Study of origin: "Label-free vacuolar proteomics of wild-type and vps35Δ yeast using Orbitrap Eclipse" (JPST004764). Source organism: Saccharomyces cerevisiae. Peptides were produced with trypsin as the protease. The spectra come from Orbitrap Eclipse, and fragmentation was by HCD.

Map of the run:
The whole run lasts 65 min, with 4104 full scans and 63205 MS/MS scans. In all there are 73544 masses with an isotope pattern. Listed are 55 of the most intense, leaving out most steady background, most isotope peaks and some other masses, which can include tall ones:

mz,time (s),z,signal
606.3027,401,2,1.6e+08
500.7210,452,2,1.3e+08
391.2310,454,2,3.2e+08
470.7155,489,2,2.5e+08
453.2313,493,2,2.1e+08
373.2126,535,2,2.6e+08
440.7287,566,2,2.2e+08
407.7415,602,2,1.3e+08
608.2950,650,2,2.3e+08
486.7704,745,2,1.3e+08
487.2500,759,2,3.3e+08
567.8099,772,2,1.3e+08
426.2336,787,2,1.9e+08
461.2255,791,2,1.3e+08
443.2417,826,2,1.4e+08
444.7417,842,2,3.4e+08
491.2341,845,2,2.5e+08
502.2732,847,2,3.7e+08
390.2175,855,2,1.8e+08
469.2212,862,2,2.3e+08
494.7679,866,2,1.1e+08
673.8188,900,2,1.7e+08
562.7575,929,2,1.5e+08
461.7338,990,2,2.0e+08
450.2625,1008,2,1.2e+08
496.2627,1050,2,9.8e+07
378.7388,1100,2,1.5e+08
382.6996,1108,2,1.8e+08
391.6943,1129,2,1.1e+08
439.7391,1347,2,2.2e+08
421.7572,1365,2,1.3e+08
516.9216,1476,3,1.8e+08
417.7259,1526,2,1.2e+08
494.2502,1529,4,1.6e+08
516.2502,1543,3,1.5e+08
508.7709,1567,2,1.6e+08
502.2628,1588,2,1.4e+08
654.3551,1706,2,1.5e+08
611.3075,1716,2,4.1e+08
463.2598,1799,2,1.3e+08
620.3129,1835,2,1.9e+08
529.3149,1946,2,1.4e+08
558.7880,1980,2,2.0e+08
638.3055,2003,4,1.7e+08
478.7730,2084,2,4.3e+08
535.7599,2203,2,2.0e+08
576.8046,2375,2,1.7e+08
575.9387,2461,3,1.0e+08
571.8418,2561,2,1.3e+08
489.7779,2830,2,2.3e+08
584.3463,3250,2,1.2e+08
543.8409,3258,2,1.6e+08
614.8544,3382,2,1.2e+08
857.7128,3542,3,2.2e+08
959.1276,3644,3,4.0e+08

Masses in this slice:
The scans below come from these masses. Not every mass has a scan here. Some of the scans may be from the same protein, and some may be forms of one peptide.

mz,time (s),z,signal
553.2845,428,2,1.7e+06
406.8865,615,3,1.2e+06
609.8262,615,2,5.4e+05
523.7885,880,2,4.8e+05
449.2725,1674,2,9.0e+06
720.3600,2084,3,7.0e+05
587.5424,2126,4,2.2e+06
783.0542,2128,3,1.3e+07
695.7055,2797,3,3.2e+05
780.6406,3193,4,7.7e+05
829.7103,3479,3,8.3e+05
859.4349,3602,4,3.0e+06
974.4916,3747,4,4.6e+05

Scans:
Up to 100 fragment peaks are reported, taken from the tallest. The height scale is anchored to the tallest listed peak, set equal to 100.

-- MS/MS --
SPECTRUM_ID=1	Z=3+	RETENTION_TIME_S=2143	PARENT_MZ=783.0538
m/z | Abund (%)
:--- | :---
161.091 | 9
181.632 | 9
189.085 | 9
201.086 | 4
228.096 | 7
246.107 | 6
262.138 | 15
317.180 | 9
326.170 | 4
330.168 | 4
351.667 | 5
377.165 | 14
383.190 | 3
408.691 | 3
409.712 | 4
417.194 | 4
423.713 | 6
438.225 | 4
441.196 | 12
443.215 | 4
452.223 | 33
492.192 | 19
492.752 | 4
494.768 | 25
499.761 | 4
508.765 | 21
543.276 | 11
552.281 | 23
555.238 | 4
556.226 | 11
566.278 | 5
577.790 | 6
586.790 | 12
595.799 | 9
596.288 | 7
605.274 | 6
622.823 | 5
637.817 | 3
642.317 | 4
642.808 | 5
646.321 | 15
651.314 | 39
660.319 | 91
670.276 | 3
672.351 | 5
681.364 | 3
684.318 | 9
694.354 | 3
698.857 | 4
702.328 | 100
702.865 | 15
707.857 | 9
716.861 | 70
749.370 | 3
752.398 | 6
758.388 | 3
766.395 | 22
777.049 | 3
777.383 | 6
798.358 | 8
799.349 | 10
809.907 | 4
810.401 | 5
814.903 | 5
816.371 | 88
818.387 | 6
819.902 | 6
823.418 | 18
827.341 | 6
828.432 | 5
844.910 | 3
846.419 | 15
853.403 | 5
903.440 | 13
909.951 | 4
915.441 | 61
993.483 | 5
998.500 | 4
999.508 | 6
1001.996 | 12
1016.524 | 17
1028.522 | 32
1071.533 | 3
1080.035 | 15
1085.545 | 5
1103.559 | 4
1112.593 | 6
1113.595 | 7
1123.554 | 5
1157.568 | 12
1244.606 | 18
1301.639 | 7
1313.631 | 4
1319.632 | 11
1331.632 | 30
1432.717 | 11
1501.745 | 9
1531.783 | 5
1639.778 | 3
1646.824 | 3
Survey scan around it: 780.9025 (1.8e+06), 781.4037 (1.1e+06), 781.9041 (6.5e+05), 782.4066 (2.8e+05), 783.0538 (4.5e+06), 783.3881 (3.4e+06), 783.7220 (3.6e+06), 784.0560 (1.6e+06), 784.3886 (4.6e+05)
Annotation:
m/z 262.138: y2 +DK
m/z 377.165: y3 +D
m/z 492.192: y4 +D
m/z 605.274: y5 +I
m/z 702.328: y6 +P
m/z 351.667: y6²⁺
m/z 816.371: y7 +N
m/z 408.691: y7²⁺
m/z 915.441: y8 +V
m/z 1028.522: y9 +L
m/z 1157.568: y10 +E
m/z 1244.606: y11 +S
m/z 1331.632: y12 +S
m/z 1501.745: y14 +GI
m/z 819.902: y15²⁺ +H
m/z 1001.996: y18²⁺ +NHL
m/z 1080.035: y20²⁺ +GV
m/z 1123.554: y21²⁺ +S
m/z 749.370: y21³⁺
m/z 189.085: b2 +TS
m/z 246.107: b3 +G
m/z 846.419: b8
m/z 423.713: b8²⁺
m/z 903.440: b9 +G
m/z 452.223: b9²⁺
m/z 1016.524: b10 +I
m/z 508.765: b10²⁺
m/z 1103.559: b11 +S
m/z 552.281: b11²⁺
m/z 595.799: b12²⁺ +S
m/z 1319.632: b13 +E
m/z 660.319: b13²⁺
m/z 1432.717: b14 +L
m/z 716.861: b14²⁺
m/z 1531.783: b15 +V
m/z 766.395: b15²⁺
m/z 823.418: b16²⁺ +N
m/z 684.318: y6-H2O
m/z 798.358: y7-H2O
m/z 799.349: y7-NH3
m/z 1313.631: y12-H2O
m/z 993.483: y18-NH3²⁺
m/z 1071.533: y20-NH3²⁺
m/z 228.096: b3-H2O
m/z 443.215: b9-H2O²⁺
m/z 998.500: b10-H2O
m/z 999.508: b10-NH3
m/z 499.761: b10-H2O²⁺
m/z 1085.545: b11-H2O
m/z 543.276: b11-H2O²⁺
m/z 586.790: b12-H2O²⁺
m/z 651.314: b13-H2O²⁺
m/z 707.857: b14-H2O²⁺
m/z 814.903: b16-NH3²⁺
m/z 161.091: a2
m/z 777.049: p-H2O³⁺
m/z 777.383: p-NH3³⁺
m/z 326.170: int. PID
m/z 330.168: int. SEL
m/z 417.194: int. ISSE
m/z 441.196: int. PIDD
m/z 556.226: int. PIDDD
Candidates, best first:
* TSGVNHLHGISSELVNPIDDDK [very strong]

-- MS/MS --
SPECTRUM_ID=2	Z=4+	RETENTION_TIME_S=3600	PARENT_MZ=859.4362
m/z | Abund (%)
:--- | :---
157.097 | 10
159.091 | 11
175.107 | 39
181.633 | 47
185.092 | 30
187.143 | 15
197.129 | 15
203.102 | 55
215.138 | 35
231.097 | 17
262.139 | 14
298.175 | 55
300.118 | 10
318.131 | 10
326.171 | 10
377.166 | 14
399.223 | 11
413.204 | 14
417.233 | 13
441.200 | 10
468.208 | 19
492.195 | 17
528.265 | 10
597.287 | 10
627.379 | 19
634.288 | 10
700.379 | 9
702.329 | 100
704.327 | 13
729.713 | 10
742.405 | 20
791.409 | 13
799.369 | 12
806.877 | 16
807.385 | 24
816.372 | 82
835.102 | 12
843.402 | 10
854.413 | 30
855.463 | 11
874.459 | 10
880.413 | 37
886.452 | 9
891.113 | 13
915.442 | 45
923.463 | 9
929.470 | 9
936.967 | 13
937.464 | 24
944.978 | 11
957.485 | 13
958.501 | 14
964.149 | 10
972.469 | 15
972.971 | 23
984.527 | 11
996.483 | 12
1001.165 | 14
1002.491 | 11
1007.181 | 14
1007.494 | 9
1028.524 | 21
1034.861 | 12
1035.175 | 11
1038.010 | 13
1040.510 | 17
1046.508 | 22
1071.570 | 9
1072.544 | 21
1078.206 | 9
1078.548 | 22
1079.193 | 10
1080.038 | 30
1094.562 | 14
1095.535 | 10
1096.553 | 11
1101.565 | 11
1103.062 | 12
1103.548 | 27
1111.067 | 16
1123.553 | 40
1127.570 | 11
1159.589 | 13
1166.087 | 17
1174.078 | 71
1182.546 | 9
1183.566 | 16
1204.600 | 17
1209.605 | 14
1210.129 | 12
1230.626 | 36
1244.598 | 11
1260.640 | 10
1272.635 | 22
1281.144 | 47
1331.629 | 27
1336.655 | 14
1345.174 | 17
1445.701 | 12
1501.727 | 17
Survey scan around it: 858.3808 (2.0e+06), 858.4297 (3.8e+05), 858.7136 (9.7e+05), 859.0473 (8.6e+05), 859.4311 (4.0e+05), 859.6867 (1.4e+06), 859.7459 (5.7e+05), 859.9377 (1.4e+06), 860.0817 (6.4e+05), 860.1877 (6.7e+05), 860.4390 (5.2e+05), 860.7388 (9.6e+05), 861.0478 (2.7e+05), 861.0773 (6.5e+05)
Compared with scan 1, this peptide measures about 1087.58 Da heavier. The peaks in common include scan 1's y7, y8, y9, y11, y12, y14, y20²⁺ and y21²⁺. Shifted by that mass, divided by the ion's charge: scan 1's b14²⁺ to 1260.640 (b24²⁺ here).
Annotation:
m/z 262.139: y2 +DK
m/z 377.166: y3 +D
m/z 492.195: y4 +D
m/z 702.329: y6 +PI
m/z 816.372: y7 +N
m/z 915.442: y8 +V
m/z 1028.524: y9 +L
m/z 1244.598: y11 +SE
m/z 1331.629: y12 +S
m/z 1501.727: y14 +GI
m/z 944.978: y17²⁺ +HLH
m/z 1080.038: y20²⁺ +GVN
m/z 1123.553: y21²⁺ +S
m/z 1174.078: y22²⁺ +T
m/z 1230.626: y23²⁺ +L
m/z 1281.144: y24²⁺ +T
m/z 1345.174: y25²⁺ +Q
m/z 1040.510: y29³⁺
m/z 1078.206: y30³⁺ +L
m/z 203.102: b2 +TT
m/z 417.233: b4 +LT
m/z 1260.640: b24²⁺
m/z 1272.635: y24-NH3²⁺
m/z 1336.655: y25-NH3²⁺
m/z 185.092: b2-H2O
m/z 298.175: b3-H2O
m/z 399.223: b4-H2O
m/z 528.265: b5-H2O
m/z 957.485: b9-H2O
m/z 958.501: b18-H2O²⁺
m/z 175.107: a2
m/z 157.097: int. GV
m/z 187.143: int. TL-CO
m/z 197.129: int. TL-H2O
m/z 215.138: int. TL
m/z 231.097: int. TE
m/z 300.118: int. TES-H2O
m/z 318.131: int. TES
m/z 326.171: int. PID
m/z 441.200: int. PIDD
m/z 1078.548: y30³⁺ 13C
Candidates, best first:
* TTLTESLQTLTSGVNHLHGISSELVNPIDDDK [very strong]

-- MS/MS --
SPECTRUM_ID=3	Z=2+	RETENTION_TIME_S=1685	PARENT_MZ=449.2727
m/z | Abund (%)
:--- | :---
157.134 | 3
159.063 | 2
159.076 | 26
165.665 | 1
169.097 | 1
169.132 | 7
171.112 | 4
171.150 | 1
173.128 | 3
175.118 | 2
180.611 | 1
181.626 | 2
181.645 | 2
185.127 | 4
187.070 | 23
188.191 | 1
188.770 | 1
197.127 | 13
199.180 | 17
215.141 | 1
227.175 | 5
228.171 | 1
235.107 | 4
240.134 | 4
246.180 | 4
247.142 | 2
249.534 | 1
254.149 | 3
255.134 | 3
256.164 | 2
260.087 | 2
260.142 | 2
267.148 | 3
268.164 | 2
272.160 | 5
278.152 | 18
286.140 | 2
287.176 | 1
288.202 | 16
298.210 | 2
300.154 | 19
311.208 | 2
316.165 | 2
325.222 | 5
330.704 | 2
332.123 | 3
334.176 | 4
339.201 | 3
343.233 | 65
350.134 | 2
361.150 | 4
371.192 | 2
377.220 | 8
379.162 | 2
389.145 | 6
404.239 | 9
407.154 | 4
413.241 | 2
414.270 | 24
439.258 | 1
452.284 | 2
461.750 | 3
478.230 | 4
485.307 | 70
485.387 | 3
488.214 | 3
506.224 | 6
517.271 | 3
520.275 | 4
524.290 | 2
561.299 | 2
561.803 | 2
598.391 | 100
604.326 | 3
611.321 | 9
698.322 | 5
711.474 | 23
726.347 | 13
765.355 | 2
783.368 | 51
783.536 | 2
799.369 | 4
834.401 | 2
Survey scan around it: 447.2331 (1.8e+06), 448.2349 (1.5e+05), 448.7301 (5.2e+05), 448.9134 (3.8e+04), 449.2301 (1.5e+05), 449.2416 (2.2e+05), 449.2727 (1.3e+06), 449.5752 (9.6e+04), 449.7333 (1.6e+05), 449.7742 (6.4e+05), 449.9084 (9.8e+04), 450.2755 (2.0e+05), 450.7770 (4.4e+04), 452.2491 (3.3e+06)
Annotation:
m/z 246.180: y2 +VK
m/z 343.233: y3 +P
m/z 414.270: y4 +A
m/z 485.307: y5 +A
m/z 598.391: y6 +I
m/z 711.474: y7 +I
m/z 187.070: b2 +DA
m/z 300.154: b3 +I
m/z 413.241: b4 +I
m/z 228.171: y2-H2O
m/z 325.222: y3-H2O
m/z 159.076: a2
m/z 272.160: a3
m/z 157.134: int. AI-CO
m/z 169.097: int. AP
m/z 169.132: int. PV-CO
m/z 185.127: int. AI
m/z 197.127: int. PV
m/z 199.180: int. II-CO
m/z 227.175: int. II
m/z 240.134: int. AAP
m/z 256.164: int. IAA
m/z 268.164: int. APV
m/z 298.210: int. AII
m/z 339.201: int. AAPV
Candidates, best first:
* DAIIAAPVK [very strong]
Probable co-eluting peptide: LGDSFVMK (2+), giving b2 171.112, y2 278.152, b3 286.140, y3 377.220, y4 524.290, y5 611.321, y6 726.347, y7 783.368

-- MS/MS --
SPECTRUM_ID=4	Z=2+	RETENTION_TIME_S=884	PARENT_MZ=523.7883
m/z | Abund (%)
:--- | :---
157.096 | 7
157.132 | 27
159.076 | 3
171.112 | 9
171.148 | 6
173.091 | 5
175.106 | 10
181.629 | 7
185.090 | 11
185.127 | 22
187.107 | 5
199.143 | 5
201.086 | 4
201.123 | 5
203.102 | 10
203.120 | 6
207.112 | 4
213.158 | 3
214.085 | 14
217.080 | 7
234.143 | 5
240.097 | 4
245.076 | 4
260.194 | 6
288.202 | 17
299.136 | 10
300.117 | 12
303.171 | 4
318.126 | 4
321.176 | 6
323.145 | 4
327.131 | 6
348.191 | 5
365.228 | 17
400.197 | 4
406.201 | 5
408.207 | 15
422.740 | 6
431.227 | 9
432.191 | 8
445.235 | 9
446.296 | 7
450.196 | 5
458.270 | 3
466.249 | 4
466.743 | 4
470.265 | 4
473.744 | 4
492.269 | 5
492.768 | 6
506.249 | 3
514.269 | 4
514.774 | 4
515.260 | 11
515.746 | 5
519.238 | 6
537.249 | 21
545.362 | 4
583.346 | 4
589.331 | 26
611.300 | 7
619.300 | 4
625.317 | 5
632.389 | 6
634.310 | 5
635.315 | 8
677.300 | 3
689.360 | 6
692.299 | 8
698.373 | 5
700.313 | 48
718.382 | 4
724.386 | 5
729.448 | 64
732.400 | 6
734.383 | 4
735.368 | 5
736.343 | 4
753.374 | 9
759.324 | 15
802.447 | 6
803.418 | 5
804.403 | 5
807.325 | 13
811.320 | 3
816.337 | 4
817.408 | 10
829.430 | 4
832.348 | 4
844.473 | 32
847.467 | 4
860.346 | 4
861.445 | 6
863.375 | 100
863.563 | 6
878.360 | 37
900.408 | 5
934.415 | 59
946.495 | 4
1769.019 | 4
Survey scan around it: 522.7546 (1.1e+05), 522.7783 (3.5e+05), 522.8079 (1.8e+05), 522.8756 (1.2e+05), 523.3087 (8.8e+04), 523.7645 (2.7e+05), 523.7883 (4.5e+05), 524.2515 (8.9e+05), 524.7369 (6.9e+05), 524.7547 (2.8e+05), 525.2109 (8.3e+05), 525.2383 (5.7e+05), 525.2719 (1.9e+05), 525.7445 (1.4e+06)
Annotation:
m/z 260.194: y2 +LK
m/z 446.296: y3 +K(+58.01)
m/z 545.362: y4 +V
m/z 632.389: y5 +S
m/z 729.448: y6 +P
m/z 365.228: y6²⁺
m/z 844.473: y7 +D
m/z 422.740: y7²⁺
m/z 203.102: b2 +TT
m/z 318.126: b3 +D
m/z 185.090: b2-H2O
m/z 300.117: b3-H2O
m/z 175.106: a2
m/z 514.774: p-H2O²⁺
Candidates, best first:
* TTDPSVK(+58.01)LK [moderate]

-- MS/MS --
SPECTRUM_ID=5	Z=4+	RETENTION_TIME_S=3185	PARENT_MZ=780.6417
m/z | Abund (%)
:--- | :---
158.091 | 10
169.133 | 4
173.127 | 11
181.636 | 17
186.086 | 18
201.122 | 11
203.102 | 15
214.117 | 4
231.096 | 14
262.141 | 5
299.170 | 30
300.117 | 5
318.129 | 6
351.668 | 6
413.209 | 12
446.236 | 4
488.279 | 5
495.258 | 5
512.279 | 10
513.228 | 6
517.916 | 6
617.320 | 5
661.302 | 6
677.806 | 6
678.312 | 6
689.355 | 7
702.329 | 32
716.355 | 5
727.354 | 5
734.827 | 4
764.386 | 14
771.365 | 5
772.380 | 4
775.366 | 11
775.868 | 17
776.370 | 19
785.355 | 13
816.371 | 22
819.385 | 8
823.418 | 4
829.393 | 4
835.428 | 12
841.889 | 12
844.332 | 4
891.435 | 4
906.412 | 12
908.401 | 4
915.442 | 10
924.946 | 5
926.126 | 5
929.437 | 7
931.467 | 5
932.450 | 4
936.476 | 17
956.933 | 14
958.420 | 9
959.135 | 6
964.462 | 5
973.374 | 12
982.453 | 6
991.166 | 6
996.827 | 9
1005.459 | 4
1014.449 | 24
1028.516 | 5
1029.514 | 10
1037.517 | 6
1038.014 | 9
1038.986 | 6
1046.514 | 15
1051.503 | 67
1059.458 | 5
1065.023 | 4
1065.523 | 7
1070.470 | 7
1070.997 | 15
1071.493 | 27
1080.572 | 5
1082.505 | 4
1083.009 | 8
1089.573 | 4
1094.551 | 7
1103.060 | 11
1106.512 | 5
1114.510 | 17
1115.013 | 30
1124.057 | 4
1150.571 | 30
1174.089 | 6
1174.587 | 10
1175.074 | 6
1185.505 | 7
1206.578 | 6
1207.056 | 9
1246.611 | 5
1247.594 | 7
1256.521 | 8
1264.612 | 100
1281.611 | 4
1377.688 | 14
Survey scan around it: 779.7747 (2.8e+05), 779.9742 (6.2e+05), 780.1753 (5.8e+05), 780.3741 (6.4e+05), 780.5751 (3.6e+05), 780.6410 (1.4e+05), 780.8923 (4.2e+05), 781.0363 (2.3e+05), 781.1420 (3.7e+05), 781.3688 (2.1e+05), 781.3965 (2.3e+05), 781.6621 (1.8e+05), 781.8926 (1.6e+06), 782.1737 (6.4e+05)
Relative to scan 2, this peptide measures about 315.18 Da lighter. The peaks in common include scan 2's y2, y6, y7, y8, y9 and y22²⁺. Shifted by that mass, divided by the ion's charge: scan 2's b24²⁺ to 1103.060 (b21²⁺ here).
Annotation:
m/z 262.141: y2 +DK
m/z 702.329: y6
m/z 351.668: y6²⁺
m/z 816.371: y7 +N
m/z 915.442: y8 +V
m/z 1028.516: y9 +L
m/z 1174.089: y22²⁺
m/z 231.096: b2 +TE
m/z 318.129: b3 +S
m/z 1046.514: b20²⁺
m/z 1103.060: b21²⁺ +L
m/z 300.117: b3-H2O
m/z 1037.517: b20-H2O²⁺
m/z 1038.014: b20-NH3²⁺
m/z 1094.551: b21-NH3²⁺
m/z 203.102: a2
m/z 1174.587: y22²⁺ 13C
Candidates, best first:
* TESLQTLTSGVNHLHGISSELVNPIDDDK [strong]

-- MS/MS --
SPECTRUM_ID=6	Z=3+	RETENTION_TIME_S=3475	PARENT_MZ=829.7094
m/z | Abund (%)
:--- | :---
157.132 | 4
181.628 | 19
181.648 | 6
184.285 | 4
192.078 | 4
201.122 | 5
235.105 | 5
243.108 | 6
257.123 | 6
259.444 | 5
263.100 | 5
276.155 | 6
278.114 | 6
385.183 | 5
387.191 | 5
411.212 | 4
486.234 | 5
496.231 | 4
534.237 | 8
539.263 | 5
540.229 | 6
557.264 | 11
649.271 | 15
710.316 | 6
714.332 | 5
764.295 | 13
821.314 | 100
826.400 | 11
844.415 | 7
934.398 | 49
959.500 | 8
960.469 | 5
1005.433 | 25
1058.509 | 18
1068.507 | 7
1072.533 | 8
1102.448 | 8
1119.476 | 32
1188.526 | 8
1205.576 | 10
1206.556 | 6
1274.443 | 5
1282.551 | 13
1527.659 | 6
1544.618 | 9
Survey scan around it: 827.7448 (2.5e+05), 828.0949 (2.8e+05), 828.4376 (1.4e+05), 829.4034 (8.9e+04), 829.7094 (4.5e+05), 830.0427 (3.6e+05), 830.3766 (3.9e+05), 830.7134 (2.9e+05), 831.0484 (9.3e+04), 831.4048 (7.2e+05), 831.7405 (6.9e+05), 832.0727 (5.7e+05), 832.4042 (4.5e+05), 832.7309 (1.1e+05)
Annotation:
m/z 276.155: y2 +EK
m/z 534.237: y4 +EE
m/z 649.271: y5 +D
m/z 764.295: y6 +D
m/z 821.314: y7 +G
m/z 934.398: y8 +I
m/z 1005.433: y9 +A
m/z 1119.476: y10 +N
m/z 1282.551: y11 +Y
m/z 1544.618: y13 +DF
m/z 257.123: b3 +AAN
m/z 385.183: b4 +Q
m/z 486.234: b5 +T
m/z 557.264: b6 +A
m/z 844.415: b9 +SSI
m/z 1058.509: b11 +VD
m/z 1205.576: b12 +F
m/z 387.191: y3-H2O
m/z 1102.448: y10-NH3
m/z 539.263: b6-H2O
m/z 826.400: b9-H2O
m/z 201.122: int. SI
m/z 243.108: int. NQ
m/z 263.100: int. DF
m/z 278.114: int. YN
Candidates, best first:
* AANQTASSIVDFYNAIGDDEEEK [very strong]

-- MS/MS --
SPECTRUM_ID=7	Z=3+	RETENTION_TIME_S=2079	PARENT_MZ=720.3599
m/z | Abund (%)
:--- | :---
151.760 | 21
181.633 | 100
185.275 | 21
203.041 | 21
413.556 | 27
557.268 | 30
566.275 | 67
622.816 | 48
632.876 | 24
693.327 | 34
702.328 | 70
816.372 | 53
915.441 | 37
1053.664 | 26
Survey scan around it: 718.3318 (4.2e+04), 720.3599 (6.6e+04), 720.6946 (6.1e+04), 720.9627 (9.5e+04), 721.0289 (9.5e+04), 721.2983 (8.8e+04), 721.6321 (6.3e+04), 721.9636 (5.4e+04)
Against scan 1, this peptide measures about 188.08 Da lighter. The peaks in common include that scan's y6, y7 and y8. Moved by the same mass, divided by the ion's charge: that scan's b13²⁺ to 566.275 (b11²⁺ here), b14²⁺ to 622.816 (b12²⁺ here).
Annotation:
m/z 702.328: y6
m/z 816.372: y7 +N
m/z 915.441: y8 +V
m/z 566.275: b11²⁺
m/z 622.816: b12²⁺ +L
m/z 557.268: b11-H2O²⁺
Candidates, best first:
* GVNHLHGISSELVNPIDDDK [weak]

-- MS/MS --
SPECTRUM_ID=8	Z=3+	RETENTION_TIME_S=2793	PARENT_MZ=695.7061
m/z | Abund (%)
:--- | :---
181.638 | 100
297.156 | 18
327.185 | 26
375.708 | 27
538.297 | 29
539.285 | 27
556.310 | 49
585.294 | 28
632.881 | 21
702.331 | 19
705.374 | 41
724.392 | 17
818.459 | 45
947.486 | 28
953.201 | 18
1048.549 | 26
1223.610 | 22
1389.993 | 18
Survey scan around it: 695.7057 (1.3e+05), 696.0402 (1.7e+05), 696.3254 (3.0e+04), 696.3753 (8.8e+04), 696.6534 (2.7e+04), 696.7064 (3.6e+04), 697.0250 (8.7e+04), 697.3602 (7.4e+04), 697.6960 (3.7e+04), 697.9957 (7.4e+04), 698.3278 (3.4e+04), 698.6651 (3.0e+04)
Annotation:
m/z 705.374: y6
m/z 818.459: y7 +I
m/z 947.486: y8 +E
m/z 1048.549: y9 +T
m/z 556.310: b5
m/z 327.185: b6²⁺ +P
m/z 375.708: b7²⁺ +P
m/z 297.156: b2-H2O
m/z 538.297: b5-H2O
m/z 539.285: b5-NH3
Candidates, best first:
* QK(+58.01)AGLPPLSSTEITQEISK [very weak]

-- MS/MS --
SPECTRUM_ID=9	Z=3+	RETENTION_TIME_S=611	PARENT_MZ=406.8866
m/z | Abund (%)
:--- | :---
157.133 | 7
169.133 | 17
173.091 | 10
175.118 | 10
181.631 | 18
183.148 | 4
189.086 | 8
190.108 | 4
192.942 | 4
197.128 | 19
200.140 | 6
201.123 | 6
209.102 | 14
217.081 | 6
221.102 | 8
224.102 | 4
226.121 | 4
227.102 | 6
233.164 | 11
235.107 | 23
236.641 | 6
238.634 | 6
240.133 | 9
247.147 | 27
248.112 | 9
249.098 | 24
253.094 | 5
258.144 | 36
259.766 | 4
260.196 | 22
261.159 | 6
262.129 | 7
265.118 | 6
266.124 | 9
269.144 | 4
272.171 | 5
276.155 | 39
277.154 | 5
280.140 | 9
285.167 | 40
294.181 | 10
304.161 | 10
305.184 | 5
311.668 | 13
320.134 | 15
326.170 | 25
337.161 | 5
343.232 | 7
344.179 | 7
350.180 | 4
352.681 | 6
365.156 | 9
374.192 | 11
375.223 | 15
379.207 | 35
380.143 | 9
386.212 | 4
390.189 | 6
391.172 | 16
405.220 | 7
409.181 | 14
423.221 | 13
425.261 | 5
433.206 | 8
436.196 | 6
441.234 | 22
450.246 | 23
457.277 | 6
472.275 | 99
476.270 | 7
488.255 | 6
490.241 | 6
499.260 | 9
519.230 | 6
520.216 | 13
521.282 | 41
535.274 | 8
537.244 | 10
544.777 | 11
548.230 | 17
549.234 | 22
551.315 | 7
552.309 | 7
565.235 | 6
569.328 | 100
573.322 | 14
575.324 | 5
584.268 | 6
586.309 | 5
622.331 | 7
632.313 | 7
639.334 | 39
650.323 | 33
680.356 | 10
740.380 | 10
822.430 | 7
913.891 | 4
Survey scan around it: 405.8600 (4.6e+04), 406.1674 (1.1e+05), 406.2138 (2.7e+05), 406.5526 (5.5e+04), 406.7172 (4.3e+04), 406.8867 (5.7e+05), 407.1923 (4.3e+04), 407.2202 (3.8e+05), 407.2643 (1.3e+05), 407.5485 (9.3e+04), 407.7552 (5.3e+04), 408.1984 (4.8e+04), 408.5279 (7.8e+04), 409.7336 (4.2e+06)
Annotation:
m/z 276.155: y2 +EK
m/z 375.223: y3 +V
m/z 472.275: y4 +P
m/z 236.641: y4²⁺
m/z 569.328: y5 +P
m/z 285.167: y5²⁺
m/z 379.207: b3 +LQH
m/z 190.108: b3²⁺
m/z 450.246: b4 +A
m/z 521.282: b5 +A
m/z 650.323: b6 +E
m/z 374.192: b7²⁺ +P
m/z 258.144: y2-H2O
m/z 551.315: y5-H2O
m/z 680.356: y6-H2O
m/z 822.430: y8-H2O
m/z 632.313: b6-H2O
m/z 622.331: a6
m/z 169.133: int. PV-CO
m/z 197.128: int. PV
m/z 209.102: int. HA
m/z 227.102: int. EP
m/z 266.124: int. QH
m/z 280.140: int. HAA
m/z 294.181: int. PPV
m/z 326.170: int. PVE
m/z 337.161: int. QHA
m/z 409.181: int. HAAE
m/z 423.221: int. EPPV
Candidates, best first:
* LQHAAEPPVEK [very strong]

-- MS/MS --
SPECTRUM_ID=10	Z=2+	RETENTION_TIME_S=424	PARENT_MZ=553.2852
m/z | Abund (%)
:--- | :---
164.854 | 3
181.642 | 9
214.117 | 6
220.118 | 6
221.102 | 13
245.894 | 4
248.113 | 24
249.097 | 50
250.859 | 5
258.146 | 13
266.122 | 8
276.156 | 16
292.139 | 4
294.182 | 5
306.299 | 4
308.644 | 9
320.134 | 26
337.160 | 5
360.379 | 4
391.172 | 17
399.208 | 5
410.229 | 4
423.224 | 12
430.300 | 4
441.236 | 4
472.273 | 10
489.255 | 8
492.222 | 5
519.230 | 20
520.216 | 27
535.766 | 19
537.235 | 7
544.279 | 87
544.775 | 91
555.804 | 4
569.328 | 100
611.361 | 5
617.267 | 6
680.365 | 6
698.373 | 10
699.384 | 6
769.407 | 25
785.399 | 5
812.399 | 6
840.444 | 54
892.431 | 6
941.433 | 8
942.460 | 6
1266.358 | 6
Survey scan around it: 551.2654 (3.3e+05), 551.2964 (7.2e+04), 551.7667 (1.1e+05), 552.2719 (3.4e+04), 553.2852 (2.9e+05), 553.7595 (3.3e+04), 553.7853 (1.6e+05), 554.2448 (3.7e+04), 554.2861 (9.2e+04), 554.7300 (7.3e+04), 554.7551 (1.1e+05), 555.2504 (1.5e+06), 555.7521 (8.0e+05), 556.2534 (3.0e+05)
Compared with scan 9, the neutral mass is about 113.08 Da lighter. Recurring here: that scan's y2, y4 and y5. Shifted by that mass: scan 9's b3 to 266.122 (b2 here), b4 to 337.160 (b3 here), b6 to 537.235 (b5 here).
Annotation:
m/z 276.156: y2 +EK
m/z 472.273: y4 +PV
m/z 569.328: y5 +P
m/z 698.373: y6 +E
m/z 769.407: y7 +A
m/z 840.444: y8 +A
m/z 489.255: y9²⁺ +H
m/z 266.122: b2 +QH
m/z 337.160: b3 +A
m/z 537.235: b5 +AE
m/z 258.146: y2-H2O
m/z 680.365: y6-H2O
m/z 248.113: b2-H2O
m/z 249.097: b2-NH3
m/z 320.134: b3-NH3
m/z 391.172: b4-NH3
m/z 519.230: b5-H2O
m/z 520.216: b5-NH3
m/z 617.267: b6-NH3
m/z 308.644: b6-H2O²⁺
m/z 812.399: b8-H2O
m/z 941.433: b9-H2O
m/z 544.279: p-H2O²⁺
m/z 544.775: p-NH3²⁺
m/z 294.182: int. PPV
m/z 423.224: int. EPPV
Candidates, best first:
* QHAAEPPVEK [very strong]

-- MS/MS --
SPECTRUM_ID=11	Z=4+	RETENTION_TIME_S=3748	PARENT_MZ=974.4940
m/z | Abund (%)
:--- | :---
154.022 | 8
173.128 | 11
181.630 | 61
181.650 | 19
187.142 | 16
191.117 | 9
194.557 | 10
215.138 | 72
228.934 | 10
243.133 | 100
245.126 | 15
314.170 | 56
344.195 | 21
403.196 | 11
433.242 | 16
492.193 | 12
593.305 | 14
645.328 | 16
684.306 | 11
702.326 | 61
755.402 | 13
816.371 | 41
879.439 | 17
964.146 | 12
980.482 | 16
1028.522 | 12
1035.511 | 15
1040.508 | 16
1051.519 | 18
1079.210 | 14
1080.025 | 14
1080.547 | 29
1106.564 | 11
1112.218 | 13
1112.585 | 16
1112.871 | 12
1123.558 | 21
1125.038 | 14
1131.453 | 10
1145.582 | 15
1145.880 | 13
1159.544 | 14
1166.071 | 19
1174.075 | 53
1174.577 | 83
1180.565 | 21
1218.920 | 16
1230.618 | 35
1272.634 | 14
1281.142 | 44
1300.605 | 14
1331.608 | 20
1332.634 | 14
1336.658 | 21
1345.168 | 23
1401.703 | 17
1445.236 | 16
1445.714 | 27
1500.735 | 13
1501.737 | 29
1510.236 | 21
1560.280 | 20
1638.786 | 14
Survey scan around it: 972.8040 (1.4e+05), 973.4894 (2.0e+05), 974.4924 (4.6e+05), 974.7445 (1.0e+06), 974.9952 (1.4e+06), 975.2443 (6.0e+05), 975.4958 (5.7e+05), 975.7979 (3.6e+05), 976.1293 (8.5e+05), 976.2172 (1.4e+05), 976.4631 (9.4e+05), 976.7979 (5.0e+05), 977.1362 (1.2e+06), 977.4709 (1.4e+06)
Relative to scan 2, this peptide measures about 460.23 Da heavier. The peaks in common include scan 2's y14, y20²⁺, y21²⁺, y22²⁺, y23²⁺, y24²⁺, y25²⁺ and y29³⁺.
Annotation:
m/z 492.193: y4
m/z 702.326: y6 +PI
m/z 816.371: y7 +N
m/z 1028.522: y9 +LV
m/z 1331.608: y12 +SSE
m/z 1501.737: y14 +GI
m/z 1638.786: y15 +H
m/z 1051.519: y19²⁺
m/z 1080.025: y20²⁺ +G
m/z 1123.558: y21²⁺ +S
m/z 1174.075: y22²⁺ +T
m/z 1230.618: y23²⁺ +L
m/z 1281.142: y24²⁺ +T
m/z 1345.168: y25²⁺ +Q
m/z 1401.703: y26²⁺ +L
m/z 1445.236: y27²⁺ +S
m/z 1560.280: y29²⁺ +TE
m/z 1040.508: y29³⁺
m/z 1145.582: y32³⁺ +TTL
m/z 243.133: b2 +IE
m/z 314.170: b3 +A
m/z 1272.634: y24-NH3²⁺
m/z 1336.658: y25-NH3²⁺
m/z 1500.735: y28-H2O²⁺
m/z 645.328: b6-H2O
m/z 215.138: a2
m/z 1174.577: y22²⁺ 13C
Candidates, best first:
* IEAFTTLTESLQTLTSGVNHLHGISSELVNPIDDDK [very strong]

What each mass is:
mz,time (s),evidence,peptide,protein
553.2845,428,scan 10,QHAAEPPVEK,HMO1
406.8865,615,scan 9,LQHAAEPPVEK,HMO1
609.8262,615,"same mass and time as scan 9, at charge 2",LQHAAEPPVEK,HMO1
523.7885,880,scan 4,TTDPSVK(+58.01)LK (uncertain),"HMO1, if the peptide is right"
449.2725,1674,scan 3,DAIIAAPVK,HMO1
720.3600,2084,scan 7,GVNHLHGISSELVNPIDDDK (uncertain),"HMO1, if the peptide is right"
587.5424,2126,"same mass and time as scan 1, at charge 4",TSGVNHLHGISSELVNPIDDDK,HMO1
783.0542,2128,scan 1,TSGVNHLHGISSELVNPIDDDK,HMO1
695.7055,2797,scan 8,QK(+58.01)AGLPPLSSTEITQEISK (only a guess),"HMO1, if the peptide is right"
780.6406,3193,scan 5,TESLQTLTSGVNHLHGISSELVNPIDDDK,HMO1
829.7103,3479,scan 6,AANQTASSIVDFYNAIGDDEEEK,HMO1
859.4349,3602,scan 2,TTLTESLQTLTSGVNHLHGISSELVNPIDDDK,HMO1
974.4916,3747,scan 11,IEAFTTLTESLQTLTSGVNHLHGISSELVNPIDDDK,HMO1

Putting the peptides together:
- Scans 1, 2, 3, 5, 6, 9, 10 and 11: 8 peptides of High mobility group protein 1 (HMO1, Q03973). These scans cover residues 26-93 and 207-217 of its 246 residues. Scans 4, 7 and 8 may belong here too.